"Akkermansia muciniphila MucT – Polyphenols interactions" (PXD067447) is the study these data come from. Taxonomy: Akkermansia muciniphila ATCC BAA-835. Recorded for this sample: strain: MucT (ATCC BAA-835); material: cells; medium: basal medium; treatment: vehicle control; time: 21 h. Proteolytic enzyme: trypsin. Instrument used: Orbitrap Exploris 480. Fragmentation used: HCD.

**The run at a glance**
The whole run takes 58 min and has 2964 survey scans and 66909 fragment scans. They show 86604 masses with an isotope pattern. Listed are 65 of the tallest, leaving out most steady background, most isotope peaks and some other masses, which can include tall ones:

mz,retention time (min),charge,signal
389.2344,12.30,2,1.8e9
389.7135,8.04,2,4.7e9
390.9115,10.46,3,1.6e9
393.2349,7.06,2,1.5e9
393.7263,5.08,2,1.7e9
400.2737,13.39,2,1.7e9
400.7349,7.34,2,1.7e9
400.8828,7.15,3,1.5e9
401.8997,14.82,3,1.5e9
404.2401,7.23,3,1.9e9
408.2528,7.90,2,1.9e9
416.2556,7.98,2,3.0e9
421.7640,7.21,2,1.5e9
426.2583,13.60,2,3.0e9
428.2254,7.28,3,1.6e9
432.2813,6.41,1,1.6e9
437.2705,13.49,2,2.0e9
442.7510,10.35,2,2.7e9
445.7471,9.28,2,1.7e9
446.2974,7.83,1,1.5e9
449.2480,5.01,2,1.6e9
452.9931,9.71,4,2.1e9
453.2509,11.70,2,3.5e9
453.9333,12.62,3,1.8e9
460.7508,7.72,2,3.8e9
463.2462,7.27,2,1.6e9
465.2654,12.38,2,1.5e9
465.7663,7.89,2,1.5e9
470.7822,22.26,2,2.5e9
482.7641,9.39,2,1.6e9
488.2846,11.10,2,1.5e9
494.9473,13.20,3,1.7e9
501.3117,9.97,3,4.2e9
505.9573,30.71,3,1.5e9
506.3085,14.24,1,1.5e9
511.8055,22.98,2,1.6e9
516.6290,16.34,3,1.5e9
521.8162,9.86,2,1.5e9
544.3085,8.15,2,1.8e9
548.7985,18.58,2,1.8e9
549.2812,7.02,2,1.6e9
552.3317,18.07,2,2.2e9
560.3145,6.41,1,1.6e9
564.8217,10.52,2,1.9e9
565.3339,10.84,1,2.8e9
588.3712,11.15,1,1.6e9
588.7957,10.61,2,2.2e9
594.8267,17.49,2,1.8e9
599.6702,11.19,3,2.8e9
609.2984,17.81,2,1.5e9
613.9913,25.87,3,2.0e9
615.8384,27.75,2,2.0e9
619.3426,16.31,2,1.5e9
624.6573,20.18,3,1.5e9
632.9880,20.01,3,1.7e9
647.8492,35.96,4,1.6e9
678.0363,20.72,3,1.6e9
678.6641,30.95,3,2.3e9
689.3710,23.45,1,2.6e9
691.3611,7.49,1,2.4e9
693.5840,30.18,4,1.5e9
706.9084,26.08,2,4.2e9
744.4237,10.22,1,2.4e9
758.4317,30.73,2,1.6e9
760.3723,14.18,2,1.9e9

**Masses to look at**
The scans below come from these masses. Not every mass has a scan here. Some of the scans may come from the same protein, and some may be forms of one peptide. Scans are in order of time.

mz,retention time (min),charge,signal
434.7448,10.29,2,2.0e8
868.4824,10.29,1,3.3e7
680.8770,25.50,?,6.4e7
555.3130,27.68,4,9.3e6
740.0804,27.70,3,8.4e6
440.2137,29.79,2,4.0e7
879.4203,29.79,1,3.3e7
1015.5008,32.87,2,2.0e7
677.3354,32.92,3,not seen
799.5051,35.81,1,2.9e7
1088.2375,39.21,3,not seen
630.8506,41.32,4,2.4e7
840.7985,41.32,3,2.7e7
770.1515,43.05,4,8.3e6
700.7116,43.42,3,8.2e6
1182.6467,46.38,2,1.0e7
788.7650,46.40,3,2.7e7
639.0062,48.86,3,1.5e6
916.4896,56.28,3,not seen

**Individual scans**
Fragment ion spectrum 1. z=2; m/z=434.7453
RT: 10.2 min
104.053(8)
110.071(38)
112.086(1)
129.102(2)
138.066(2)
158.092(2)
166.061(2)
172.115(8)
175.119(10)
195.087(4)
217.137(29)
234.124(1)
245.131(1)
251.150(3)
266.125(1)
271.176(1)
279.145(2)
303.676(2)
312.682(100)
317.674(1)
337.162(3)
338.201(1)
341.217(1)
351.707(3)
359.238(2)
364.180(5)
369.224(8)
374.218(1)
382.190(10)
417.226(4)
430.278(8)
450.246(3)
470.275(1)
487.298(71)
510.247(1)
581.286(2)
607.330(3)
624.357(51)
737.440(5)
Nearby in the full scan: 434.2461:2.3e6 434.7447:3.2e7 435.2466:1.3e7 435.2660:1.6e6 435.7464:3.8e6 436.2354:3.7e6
Explained peaks:
| m/z | ion |
|---|---|
| 175.119 | y1 +R |
| 359.238 | y3 +AI |
| 430.278 | y4 +A |
| 487.298 | y5 +G |
| 624.357 | y6 +H |
| 312.682 | y6++ |
| 737.440 | y7 +I |
| 369.224 | y7++ |
| 245.131 | b2 +MI |
| 382.190 | b3 +H |
| 510.247 | b5 +GA |
| 581.286 | b6 +A |
| 158.092 | y1-NH3 |
| 271.176 | y2-NH3 |
| 470.275 | y5-NH3 |
| 607.330 | y6-NH3 |
| 364.180 | b3-H2O |
| 217.137 | a2 |
| 195.087 | int. HG |
| 251.150 | int. IH |
| 266.125 | int. HGA |
| 337.162 | int. HGAA |
| 104.053 | Imm-M |
| 110.071 | Imm-H |
| 112.086 | Imm-R-NH3 |
Suggested sequence: MIHGAAIR, probability 99%
Source protein: Ornithine carbamoyltransferase (arcB, B2UML6)

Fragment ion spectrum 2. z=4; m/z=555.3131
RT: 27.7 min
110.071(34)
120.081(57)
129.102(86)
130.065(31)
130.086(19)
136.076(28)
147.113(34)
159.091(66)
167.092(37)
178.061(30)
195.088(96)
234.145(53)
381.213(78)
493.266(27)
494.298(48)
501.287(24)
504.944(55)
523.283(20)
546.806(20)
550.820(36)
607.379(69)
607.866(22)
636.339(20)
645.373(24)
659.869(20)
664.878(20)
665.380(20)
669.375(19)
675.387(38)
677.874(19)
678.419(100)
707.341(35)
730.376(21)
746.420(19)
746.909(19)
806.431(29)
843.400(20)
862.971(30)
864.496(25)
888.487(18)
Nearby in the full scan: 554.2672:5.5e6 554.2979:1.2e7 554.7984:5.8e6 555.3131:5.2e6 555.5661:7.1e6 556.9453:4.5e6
Explained peaks:
| m/z | ion |
|---|---|
| 147.113 | y1 +K |
| 234.145 | y2 +S |
| 381.213 | y3 +F |
| 494.298 | y4 +I |
| 607.379 | y5 +L |
| 678.419 | y6 +A |
| 864.496 | y7 +W |
| 675.387 | y17+++ |
| 195.088 | b2 +GH |
| 730.376 | b6 |
| 677.874 | b12++ |
| 806.431 | b14++ +WA |
| 862.971 | b15++ +L |
| 129.102 | y1-H2O |
| 130.086 | y1-NH3 |
| 167.092 | a2 |
| 110.071 | Imm-H |
| 120.081 | Imm-F |
| 159.091 | Imm-W |
Suggested sequence: GHHERLPLKGQTWALIFSK, probability 99%
Source protein: Ornithine carbamoyltransferase (arcB, B2UML6)

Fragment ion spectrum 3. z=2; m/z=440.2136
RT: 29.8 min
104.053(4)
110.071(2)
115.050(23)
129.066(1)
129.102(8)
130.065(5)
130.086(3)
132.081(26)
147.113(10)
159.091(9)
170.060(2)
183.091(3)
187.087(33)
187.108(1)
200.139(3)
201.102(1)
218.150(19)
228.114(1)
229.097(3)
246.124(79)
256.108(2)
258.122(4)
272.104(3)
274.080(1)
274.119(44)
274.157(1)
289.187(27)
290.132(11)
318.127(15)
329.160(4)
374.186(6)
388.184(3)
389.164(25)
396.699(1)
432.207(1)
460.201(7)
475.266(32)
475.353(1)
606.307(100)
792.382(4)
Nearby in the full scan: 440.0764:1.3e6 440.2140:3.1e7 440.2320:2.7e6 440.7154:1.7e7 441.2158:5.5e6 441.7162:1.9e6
Explained peaks:
| m/z | ion |
|---|---|
| 147.113 | y1 +K |
| 218.150 | y2 +A |
| 289.187 | y3 +A |
| 475.266 | y4 +W |
| 606.307 | y5 +M |
| 792.382 | y6 +W |
| 396.699 | y6++ |
| 274.119 | b2 +SW |
| 129.102 | y1-H2O |
| 130.086 | y1-NH3 |
| 200.139 | y2-H2O |
| 388.184 | y6-NH3++ |
| 256.108 | b2-H2O |
| 246.124 | a2 |
| 258.122 | int. WA |
| 290.132 | int. WM-CO |
| 318.127 | int. WM |
| 329.160 | int. WAA |
| 389.164 | int. MWA |
| 460.201 | int. MWAA |
| 104.053 | Imm-M |
| 159.091 | Imm-W |
Suggested sequence: SWMWAAK, probability 99%
Source protein: Ornithine carbamoyltransferase (arcB, B2UML6)

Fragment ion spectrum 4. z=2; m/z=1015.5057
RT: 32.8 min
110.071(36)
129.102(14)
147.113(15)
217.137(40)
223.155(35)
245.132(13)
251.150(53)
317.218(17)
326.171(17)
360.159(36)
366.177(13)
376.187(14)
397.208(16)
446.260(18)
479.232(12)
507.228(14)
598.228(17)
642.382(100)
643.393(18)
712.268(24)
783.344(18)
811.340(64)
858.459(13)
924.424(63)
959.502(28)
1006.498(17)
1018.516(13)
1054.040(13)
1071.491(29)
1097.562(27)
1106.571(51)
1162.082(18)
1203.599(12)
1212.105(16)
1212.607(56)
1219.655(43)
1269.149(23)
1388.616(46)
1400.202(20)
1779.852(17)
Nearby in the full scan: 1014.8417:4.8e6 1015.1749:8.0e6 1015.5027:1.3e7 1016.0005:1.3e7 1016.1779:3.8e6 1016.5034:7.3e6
Explained peaks:
| m/z | ion |
|---|---|
| 147.113 | y1 +K |
| 317.218 | y3 +AV |
| 446.260 | y4 +E |
| 642.382 | y6 +PV |
| 858.459 | y8 +TD |
| 959.502 | y9 +T |
| 1106.571 | y10 +F |
| 1219.655 | y11 +I |
| 1779.852 | y16 |
| 251.150 | b2 +HL |
| 366.177 | b3 +D |
| 598.228 | b5 +CE |
| 712.268 | b6 +N |
| 811.340 | b7 +V |
| 924.424 | b8 +I |
| 1071.491 | b9 +F |
| 1388.616 | b12 +TTD |
| 129.102 | y1-H2O |
| 223.155 | a2 |
| 783.344 | a7 |
| 1006.498 | precursor-H2O++ |
| 326.171 | int. PVE |
| 397.208 | int. PVEA |
| 110.071 | Imm-H |
Suggested sequence: HLDCENVIFTTDPVEAVK, probability 90%
Source protein: Ornithine carbamoyltransferase (arcB, B2UML6)

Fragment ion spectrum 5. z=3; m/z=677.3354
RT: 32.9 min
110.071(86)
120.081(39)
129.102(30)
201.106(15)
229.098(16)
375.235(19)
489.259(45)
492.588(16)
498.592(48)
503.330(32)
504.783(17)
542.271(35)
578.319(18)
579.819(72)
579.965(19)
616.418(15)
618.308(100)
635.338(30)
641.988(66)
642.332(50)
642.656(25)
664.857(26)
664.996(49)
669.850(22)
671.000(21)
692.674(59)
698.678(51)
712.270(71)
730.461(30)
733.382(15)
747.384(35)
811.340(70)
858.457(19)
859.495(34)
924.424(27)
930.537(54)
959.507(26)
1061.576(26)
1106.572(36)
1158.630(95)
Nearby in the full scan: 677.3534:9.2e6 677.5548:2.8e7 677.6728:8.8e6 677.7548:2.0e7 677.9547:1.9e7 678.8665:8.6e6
The same neutral mass as scan 4, at another charge and at about the same time. Shared peaks include that scan's b6, b7, b8, y8, y9 and y10.
Explained peaks:
| m/z | ion |
|---|---|
| 858.457 | y8 |
| 959.507 | y9 +T |
| 1106.572 | y10 +F |
| 712.270 | b6 |
| 811.340 | b7 +V |
| 924.424 | b8 +I |
| 129.102 | y1-H2O |
| 110.071 | Imm-H |
| 120.081 | Imm-F |
Suggested sequence: HLDCENVIFTTDPVEAVK, probability 90%
Source protein: Ornithine carbamoyltransferase (arcB, B2UML6)
Likely co-fragmented peptide: RVERGEAPLFNSHMLDASTLPMAENLKLSR [z=5] - y3 375.235, y4 503.330, y5 616.418, y6 730.461, y7 859.495, y8 930.537, y9 1061.576, y10 1158.630

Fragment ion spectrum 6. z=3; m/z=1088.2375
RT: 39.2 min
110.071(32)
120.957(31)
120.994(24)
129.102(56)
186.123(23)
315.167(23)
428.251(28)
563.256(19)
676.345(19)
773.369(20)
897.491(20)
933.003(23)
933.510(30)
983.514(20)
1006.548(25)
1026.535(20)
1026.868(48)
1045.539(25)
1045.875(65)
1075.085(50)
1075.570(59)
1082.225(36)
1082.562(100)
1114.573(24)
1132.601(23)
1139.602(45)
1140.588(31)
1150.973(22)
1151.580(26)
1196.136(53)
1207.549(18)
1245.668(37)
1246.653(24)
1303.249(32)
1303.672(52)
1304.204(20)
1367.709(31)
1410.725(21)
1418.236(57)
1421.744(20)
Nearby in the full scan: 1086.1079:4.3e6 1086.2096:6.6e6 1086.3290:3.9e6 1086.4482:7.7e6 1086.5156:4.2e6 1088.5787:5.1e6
Explained peaks:
| m/z | ion |
|---|---|
| 897.491 | y15++ |
| 933.003 | y16++ +A |
| 1006.548 | y17++ +F |
| 1075.085 | y18++ +H |
| 1139.602 | y19++ +E |
| 1196.136 | y20++ +L |
| 1245.668 | y21++ +V |
| 1367.709 | y23++ +ED |
| 1418.236 | y24++ +T |
| 983.514 | y25+++ +I |
| 1026.535 | y26+++ +E |
| 186.123 | b2 +GK |
| 315.167 | b3 +E |
| 428.251 | b4 +I |
| 773.369 | b7 +TED |
| 1114.573 | b10 +VLE |
| 129.102 | y1-H2O |
| 1132.601 | b20-H2O++ |
| 1082.225 | precursor-H2O+++ |
| 1082.562 | precursor-NH3+++ |
| 110.071 | Imm-H |
| 933.510 | y16++ isotope |
| 1026.868 | y26+++ isotope |
Suggested sequence: GKEITEDVLEHFAPVIFREAENRVHAQK, probability 90%
Source protein: Ornithine carbamoyltransferase (arcB, B2UML6)

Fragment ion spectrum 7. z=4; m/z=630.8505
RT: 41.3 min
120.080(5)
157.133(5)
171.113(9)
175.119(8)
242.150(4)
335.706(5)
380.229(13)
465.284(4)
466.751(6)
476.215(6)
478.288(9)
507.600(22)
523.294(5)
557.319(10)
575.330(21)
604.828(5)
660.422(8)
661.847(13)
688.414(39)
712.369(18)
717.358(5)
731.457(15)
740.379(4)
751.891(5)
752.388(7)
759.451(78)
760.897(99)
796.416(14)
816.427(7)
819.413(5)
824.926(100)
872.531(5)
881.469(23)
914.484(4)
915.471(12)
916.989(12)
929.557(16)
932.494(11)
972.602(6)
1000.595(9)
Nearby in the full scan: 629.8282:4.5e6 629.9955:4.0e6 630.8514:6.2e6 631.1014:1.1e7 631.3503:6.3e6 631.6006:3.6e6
Explained peaks:
| m/z | ion |
|---|---|
| 175.119 | y1 +R |
| 478.288 | y3 +FR |
| 932.494 | y7 |
| 466.751 | y7++ |
| 523.294 | y8++ +L |
| 604.828 | y9++ +Y |
| 661.847 | y10++ +N |
| 712.369 | y11++ +T |
| 760.897 | y12++ +P |
| 507.600 | y12+++ |
| 796.416 | y13++ +A |
| 824.926 | y14++ +G |
| 881.469 | y15++ +I |
| 916.989 | y16++ +A |
| 575.330 | b5 |
| 688.414 | b6 +L |
| 759.451 | b7 +A |
| 380.229 | b7++ |
| 872.531 | b8 +I |
| 929.557 | b9 +G |
| 465.284 | b9++ |
| 1000.595 | b10 +A |
| 914.484 | y7-H2O |
| 915.471 | y7-NH3 |
| 751.891 | y12-H2O++ |
| 752.388 | y12-NH3++ |
| 557.319 | b5-H2O |
| 335.706 | b6-H2O++ |
| 660.422 | a6 |
| 731.457 | a7 |
| 972.602 | a10 |
| 171.113 | int. LG |
| 242.150 | int. AIG |
| 476.215 | int. PTNY |
| 120.080 | Imm-F |
Suggested sequence: RLGFTLAIGAPTNYLPLEDFRR, probability 99%
Source protein: Ornithine carbamoyltransferase (arcB, B2UML6)

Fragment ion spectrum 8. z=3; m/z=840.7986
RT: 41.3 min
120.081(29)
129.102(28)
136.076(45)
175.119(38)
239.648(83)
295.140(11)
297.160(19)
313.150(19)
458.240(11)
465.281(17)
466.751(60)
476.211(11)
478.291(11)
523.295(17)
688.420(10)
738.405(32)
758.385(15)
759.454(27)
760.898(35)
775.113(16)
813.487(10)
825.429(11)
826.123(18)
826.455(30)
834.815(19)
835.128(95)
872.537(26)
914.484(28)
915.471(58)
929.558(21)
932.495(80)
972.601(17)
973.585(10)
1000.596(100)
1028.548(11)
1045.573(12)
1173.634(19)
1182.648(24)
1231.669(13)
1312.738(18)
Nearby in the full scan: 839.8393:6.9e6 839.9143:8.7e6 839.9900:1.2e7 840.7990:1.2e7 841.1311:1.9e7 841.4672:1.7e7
Same neutral mass as scan 7, at another charge and at about the same time. Recurring here: that scan's b9++, b10, y1, y3, y7, y7++, y8++ and y12++.
Explained peaks:
| m/z | ion |
|---|---|
| 175.119 | y1 +R |
| 478.291 | y3 +FR |
| 239.648 | y3++ |
| 297.160 | y4++ +D |
| 932.495 | y7 +PLE |
| 466.751 | y7++ |
| 1045.573 | y8 +L |
| 523.295 | y8++ |
| 760.898 | y12++ |
| 1182.648 | y21++ |
| 688.420 | b6 |
| 759.454 | b7 +A |
| 872.537 | b8 +I |
| 929.558 | b9 +G |
| 465.281 | b9++ |
| 1000.596 | b10 +A |
| 1312.738 | b13 +PTN |
| 738.405 | b14++ +Y |
| 1173.634 | b21++ |
| 914.484 | y7-H2O |
| 915.471 | y7-NH3 |
| 458.240 | y7-NH3++ |
| 1028.548 | y8-NH3 |
| 972.601 | a10 |
| 835.128 | precursor-NH3+++ |
| 295.140 | int. PTN-H2O |
| 313.150 | int. PTN |
| 476.211 | int. PTNY |
| 758.385 | int. PLEDFR |
| 120.081 | Imm-F |
| 136.076 | Imm-Y |
Suggested sequence: RLGFTLAIGAPTNYLPLEDFRR, probability 99%
Source protein: Ornithine carbamoyltransferase (arcB, B2UML6)

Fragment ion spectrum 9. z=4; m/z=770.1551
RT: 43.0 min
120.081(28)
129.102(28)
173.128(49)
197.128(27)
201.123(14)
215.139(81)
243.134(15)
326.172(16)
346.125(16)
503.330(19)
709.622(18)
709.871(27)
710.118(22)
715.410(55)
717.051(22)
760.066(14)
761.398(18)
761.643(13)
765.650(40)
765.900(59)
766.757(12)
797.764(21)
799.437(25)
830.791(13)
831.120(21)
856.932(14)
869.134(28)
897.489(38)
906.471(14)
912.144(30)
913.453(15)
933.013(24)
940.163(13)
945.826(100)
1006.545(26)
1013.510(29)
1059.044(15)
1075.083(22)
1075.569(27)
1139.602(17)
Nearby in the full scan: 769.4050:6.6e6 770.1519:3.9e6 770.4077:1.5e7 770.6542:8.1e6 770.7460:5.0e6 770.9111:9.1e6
Compared with scan 6, the neutral mass is about 185.10 Da lighter. Shared peaks include that scan's y15++, y16++, y17++, y18++ and y19++.
Explained peaks:
| m/z | ion |
|---|---|
| 799.437 | y13++ |
| 897.489 | y15++ +PV |
| 933.013 | y16++ +A |
| 1006.545 | y17++ +F |
| 1075.083 | y18++ +H |
| 717.051 | y18+++ |
| 1139.602 | y19++ +E |
| 760.066 | y19+++ |
| 797.764 | y20+++ +L |
| 830.791 | y21+++ +V |
| 869.134 | y22+++ +D |
| 912.144 | y23+++ +E |
| 945.826 | y24+++ +T |
| 709.622 | y24++++ |
| 243.134 | b2 +EI |
| 1013.510 | b17++ |
| 129.102 | y1-H2O |
| 326.172 | b3-H2O |
| 215.139 | a2 |
| 765.650 | precursor-H2O++++ |
| 765.900 | precursor-NH3++++ |
| 197.128 | int. PV |
| 346.125 | int. TED |
| 120.081 | Imm-F |
| 709.871 | y24++++ isotope |
| 710.118 | y24++++ 2nd isotope |
| 831.120 | y21+++ isotope |
Suggested sequence: EITEDVLEHFAPVIFREAENRVHAQK, probability 90%
Source protein: Ornithine carbamoyltransferase (arcB, B2UML6)

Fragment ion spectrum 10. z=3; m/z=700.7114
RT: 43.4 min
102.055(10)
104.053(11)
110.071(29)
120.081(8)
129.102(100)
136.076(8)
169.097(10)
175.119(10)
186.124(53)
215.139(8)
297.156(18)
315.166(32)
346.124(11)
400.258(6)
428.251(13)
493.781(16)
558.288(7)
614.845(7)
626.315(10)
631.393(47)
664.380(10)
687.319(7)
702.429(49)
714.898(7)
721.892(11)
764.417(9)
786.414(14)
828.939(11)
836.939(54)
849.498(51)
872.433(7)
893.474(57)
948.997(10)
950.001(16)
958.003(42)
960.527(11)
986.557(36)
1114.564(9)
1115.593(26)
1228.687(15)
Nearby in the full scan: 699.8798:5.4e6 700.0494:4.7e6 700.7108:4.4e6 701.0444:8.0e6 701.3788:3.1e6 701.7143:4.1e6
Against scan 6, this peptide measures about 1162.58 Da lighter. Shared peaks include that scan's b2, b3, b4 and b10. Moved by the same mass, divided by the ion's charge: scan 6's y20++ to 614.845 (y10++ here), y21++ to 664.380 (y11++ here), y23++ to 786.414 (y13++ here), y24++ to 836.939 (y14++ here).
Explained peaks:
| m/z | ion |
|---|---|
| 175.119 | y1 +R |
| 631.393 | y5 |
| 702.429 | y6 +A |
| 849.498 | y7 +F |
| 986.557 | y8 +H |
| 493.781 | y8++ |
| 1115.593 | y9 +E |
| 1228.687 | y10 +L |
| 614.845 | y10++ |
| 664.380 | y11++ +V |
| 721.892 | y12++ +D |
| 786.414 | y13++ +E |
| 836.939 | y14++ +T |
| 893.474 | y15++ +I |
| 958.003 | y16++ +E |
| 186.124 | b2 +GK |
| 315.166 | b3 +E |
| 428.251 | b4 +I |
| 872.433 | b8 |
| 1114.564 | b10 +LE |
| 626.315 | b11++ +H |
| 948.997 | y16-H2O++ |
| 169.097 | b2-NH3 |
| 297.156 | b3-H2O |
| 400.258 | a4 |
| 215.139 | int. IT |
| 346.124 | int. TED |
| 102.055 | Imm-E |
| 110.071 | Imm-H |
| 120.081 | Imm-F |
Suggested sequence: GKEITEDVLEHFAPVIFR, probability 99%
Source protein: Ornithine carbamoyltransferase (arcB, B2UML6)

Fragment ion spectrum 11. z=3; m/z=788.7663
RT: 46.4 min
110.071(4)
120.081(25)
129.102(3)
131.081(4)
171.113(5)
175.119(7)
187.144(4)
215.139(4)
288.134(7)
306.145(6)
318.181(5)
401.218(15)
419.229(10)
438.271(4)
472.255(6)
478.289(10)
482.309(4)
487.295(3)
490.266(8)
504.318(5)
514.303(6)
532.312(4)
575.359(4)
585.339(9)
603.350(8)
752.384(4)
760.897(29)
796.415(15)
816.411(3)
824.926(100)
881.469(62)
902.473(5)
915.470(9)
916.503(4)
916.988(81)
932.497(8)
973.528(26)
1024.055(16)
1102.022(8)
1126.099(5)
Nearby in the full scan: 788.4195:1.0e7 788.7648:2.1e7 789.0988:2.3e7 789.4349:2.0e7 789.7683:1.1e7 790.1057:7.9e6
Against scan 7, this peptide measures about 156.10 Da lighter. Shared peaks include that scan's y1, y3, y7, y12++, y13++, y14++, y15++ and y16++. Shifted by that mass: scan 7's b5 to 419.229 (b4 here), b6 to 532.312 (b5 here), b7 to 603.350 (b6 here).
Explained peaks:
| m/z | ion |
|---|---|
| 175.119 | y1 +R |
| 478.289 | y3 +FR |
| 932.497 | y7 |
| 760.897 | y12++ |
| 796.415 | y13++ +A |
| 824.926 | y14++ +G |
| 881.469 | y15++ +I |
| 916.988 | y16++ +A |
| 973.528 | y17++ +L |
| 1024.055 | y18++ +T |
| 1126.099 | y20++ +GF |
| 171.113 | b2 +LG |
| 318.181 | b3 +F |
| 419.229 | b4 +T |
| 532.312 | b5 +L |
| 603.350 | b6 +A |
| 915.470 | y7-NH3 |
| 752.384 | y12-NH3++ |
| 816.411 | y14-NH3++ |
| 401.218 | b4-H2O |
| 514.303 | b5-H2O |
| 585.339 | b6-H2O |
| 504.318 | a5 |
| 575.359 | a6 |
| 187.144 | int. TL-CO |
| 215.139 | int. TL |
| 288.134 | int. GFT-H2O |
| 306.145 | int. GFT |
| 487.295 | int. YLPL |
| 120.081 | Imm-F |
Suggested sequence: LGFTLAIGAPTNYLPLEDFRR, probability 99%
Source protein: Ornithine carbamoyltransferase (arcB, B2UML6)

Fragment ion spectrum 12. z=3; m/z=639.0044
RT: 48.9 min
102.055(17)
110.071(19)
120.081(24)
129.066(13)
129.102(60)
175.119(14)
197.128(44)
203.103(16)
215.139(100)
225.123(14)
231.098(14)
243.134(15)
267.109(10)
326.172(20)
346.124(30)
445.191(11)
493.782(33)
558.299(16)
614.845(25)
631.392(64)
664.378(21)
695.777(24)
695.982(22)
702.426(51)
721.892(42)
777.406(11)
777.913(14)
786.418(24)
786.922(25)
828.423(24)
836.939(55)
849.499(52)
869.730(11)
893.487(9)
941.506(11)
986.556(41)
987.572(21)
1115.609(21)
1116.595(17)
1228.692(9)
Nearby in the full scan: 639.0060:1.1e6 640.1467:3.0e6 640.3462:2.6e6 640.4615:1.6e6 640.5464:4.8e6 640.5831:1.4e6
Against scan 10, the neutral mass is about 185.12 Da lighter. Recurring here: that scan's y9, y10, y10++, y11++, y12++, y13++, y14++ and y15++. Shifted by that mass: that scan's b4 to 243.134 (b2 here).
Explained peaks:
| m/z | ion |
|---|---|
| 175.119 | y1 +R |
| 631.392 | y5 |
| 702.426 | y6 +A |
| 849.499 | y7 +F |
| 986.556 | y8 +H |
| 493.782 | y8++ |
| 1115.609 | y9 +E |
| 558.299 | y9++ |
| 1228.692 | y10 +L |
| 614.845 | y10++ |
| 664.378 | y11++ +V |
| 721.892 | y12++ +D |
| 786.418 | y13++ +E |
| 836.939 | y14++ +T |
| 893.487 | y15++ +I |
| 243.134 | b2 +EI |
| 777.406 | y13-H2O++ |
| 828.423 | y14-NH3++ |
| 225.123 | b2-H2O |
| 326.172 | b3-H2O |
| 102.055 | a1 |
| 215.139 | a2 |
| 197.128 | int. PV |
| 203.103 | int. TE-CO |
| 231.098 | int. TE |
| 267.109 | int. EH |
| 346.124 | int. TED |
| 445.191 | int. TEDV |
| 110.071 | Imm-H |
| 120.081 | Imm-F |
| 777.913 | y13-H2O++ isotope |
| 786.922 | y13++ isotope |
Suggested sequence: EITEDVLEHFAPVIFR, probability 99%
Source protein: Ornithine carbamoyltransferase (arcB, B2UML6)

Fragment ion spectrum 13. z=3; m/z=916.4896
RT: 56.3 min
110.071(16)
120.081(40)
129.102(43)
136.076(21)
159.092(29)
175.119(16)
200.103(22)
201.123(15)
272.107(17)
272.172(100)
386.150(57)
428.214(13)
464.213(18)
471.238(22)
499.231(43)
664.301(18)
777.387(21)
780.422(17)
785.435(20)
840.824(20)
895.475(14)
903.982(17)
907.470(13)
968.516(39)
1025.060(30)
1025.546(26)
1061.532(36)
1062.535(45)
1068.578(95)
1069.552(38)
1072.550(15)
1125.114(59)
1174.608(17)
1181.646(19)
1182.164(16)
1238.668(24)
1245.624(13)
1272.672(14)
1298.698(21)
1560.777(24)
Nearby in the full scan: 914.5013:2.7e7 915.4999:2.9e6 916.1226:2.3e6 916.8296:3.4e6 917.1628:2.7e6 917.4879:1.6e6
Explained peaks:
| m/z | ion |
|---|---|
| 175.119 | y1 +R |
| 903.982 | y16++ |
| 968.516 | y17++ +E |
| 1025.060 | y18++ +I |
| 1068.578 | y19++ +S |
| 1125.114 | y20++ +L |
| 1181.646 | y21++ +L |
| 1238.668 | y22++ +N |
| 272.107 | b2 +[Delta:H(2)C(2)]-MN |
| 386.150 | b3 +N |
| 499.231 | b4 +L |
| 1069.552 | b9 |
| 895.475 | y16-NH3++ |
| 471.238 | a4 |
| 201.123 | int. LS |
| 110.071 | Imm-H |
Suggested sequence: [Delta:H(2)C(2)]-MNNLLSIEQLTGDEIRDLLALGHR, probability 35%; alternatively none of these, probability 65%
Source protein: Ornithine carbamoyltransferase (arcB, B2UML6), if the peptide is right

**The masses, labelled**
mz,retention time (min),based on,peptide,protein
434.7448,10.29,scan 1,MIHGAAIR,arcB
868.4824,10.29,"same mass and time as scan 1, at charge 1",MIHGAAIR,arcB
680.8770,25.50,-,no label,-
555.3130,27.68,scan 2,GHHERLPLKGQTWALIFSK,arcB
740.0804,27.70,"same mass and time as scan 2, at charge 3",GHHERLPLKGQTWALIFSK,arcB
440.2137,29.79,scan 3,SWMWAAK,arcB
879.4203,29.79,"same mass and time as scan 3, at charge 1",SWMWAAK,arcB
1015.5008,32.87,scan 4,HLDCENVIFTTDPVEAVK,arcB
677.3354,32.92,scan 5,HLDCENVIFTTDPVEAVK,arcB
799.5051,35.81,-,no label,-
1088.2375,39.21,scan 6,GKEITEDVLEHFAPVIFREAENRVHAQK,arcB
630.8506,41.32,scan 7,RLGFTLAIGAPTNYLPLEDFRR,arcB
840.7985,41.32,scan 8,RLGFTLAIGAPTNYLPLEDFRR,arcB
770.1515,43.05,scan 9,EITEDVLEHFAPVIFREAENRVHAQK,arcB
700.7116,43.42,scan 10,GKEITEDVLEHFAPVIFR,arcB
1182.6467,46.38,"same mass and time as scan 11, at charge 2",LGFTLAIGAPTNYLPLEDFRR,arcB
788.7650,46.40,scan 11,LGFTLAIGAPTNYLPLEDFRR,arcB
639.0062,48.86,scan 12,EITEDVLEHFAPVIFR,arcB
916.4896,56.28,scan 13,[Delta:H(2)C(2)]-MNNLLSIEQLTGDEIRDLLALGHR (only a guess),"arcB, if the peptide is right"

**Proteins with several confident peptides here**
- Scans 1, 2, 3, 4, 5, 6, 7, 8, 9, 10, 11 and 12: 10 peptides of Ornithine carbamoyltransferase (arcB, B2UML6). These scans cover residues 30-48, 94-101, 166-212 and 266-293 of its 305 residues. Scan 13 may belong here too.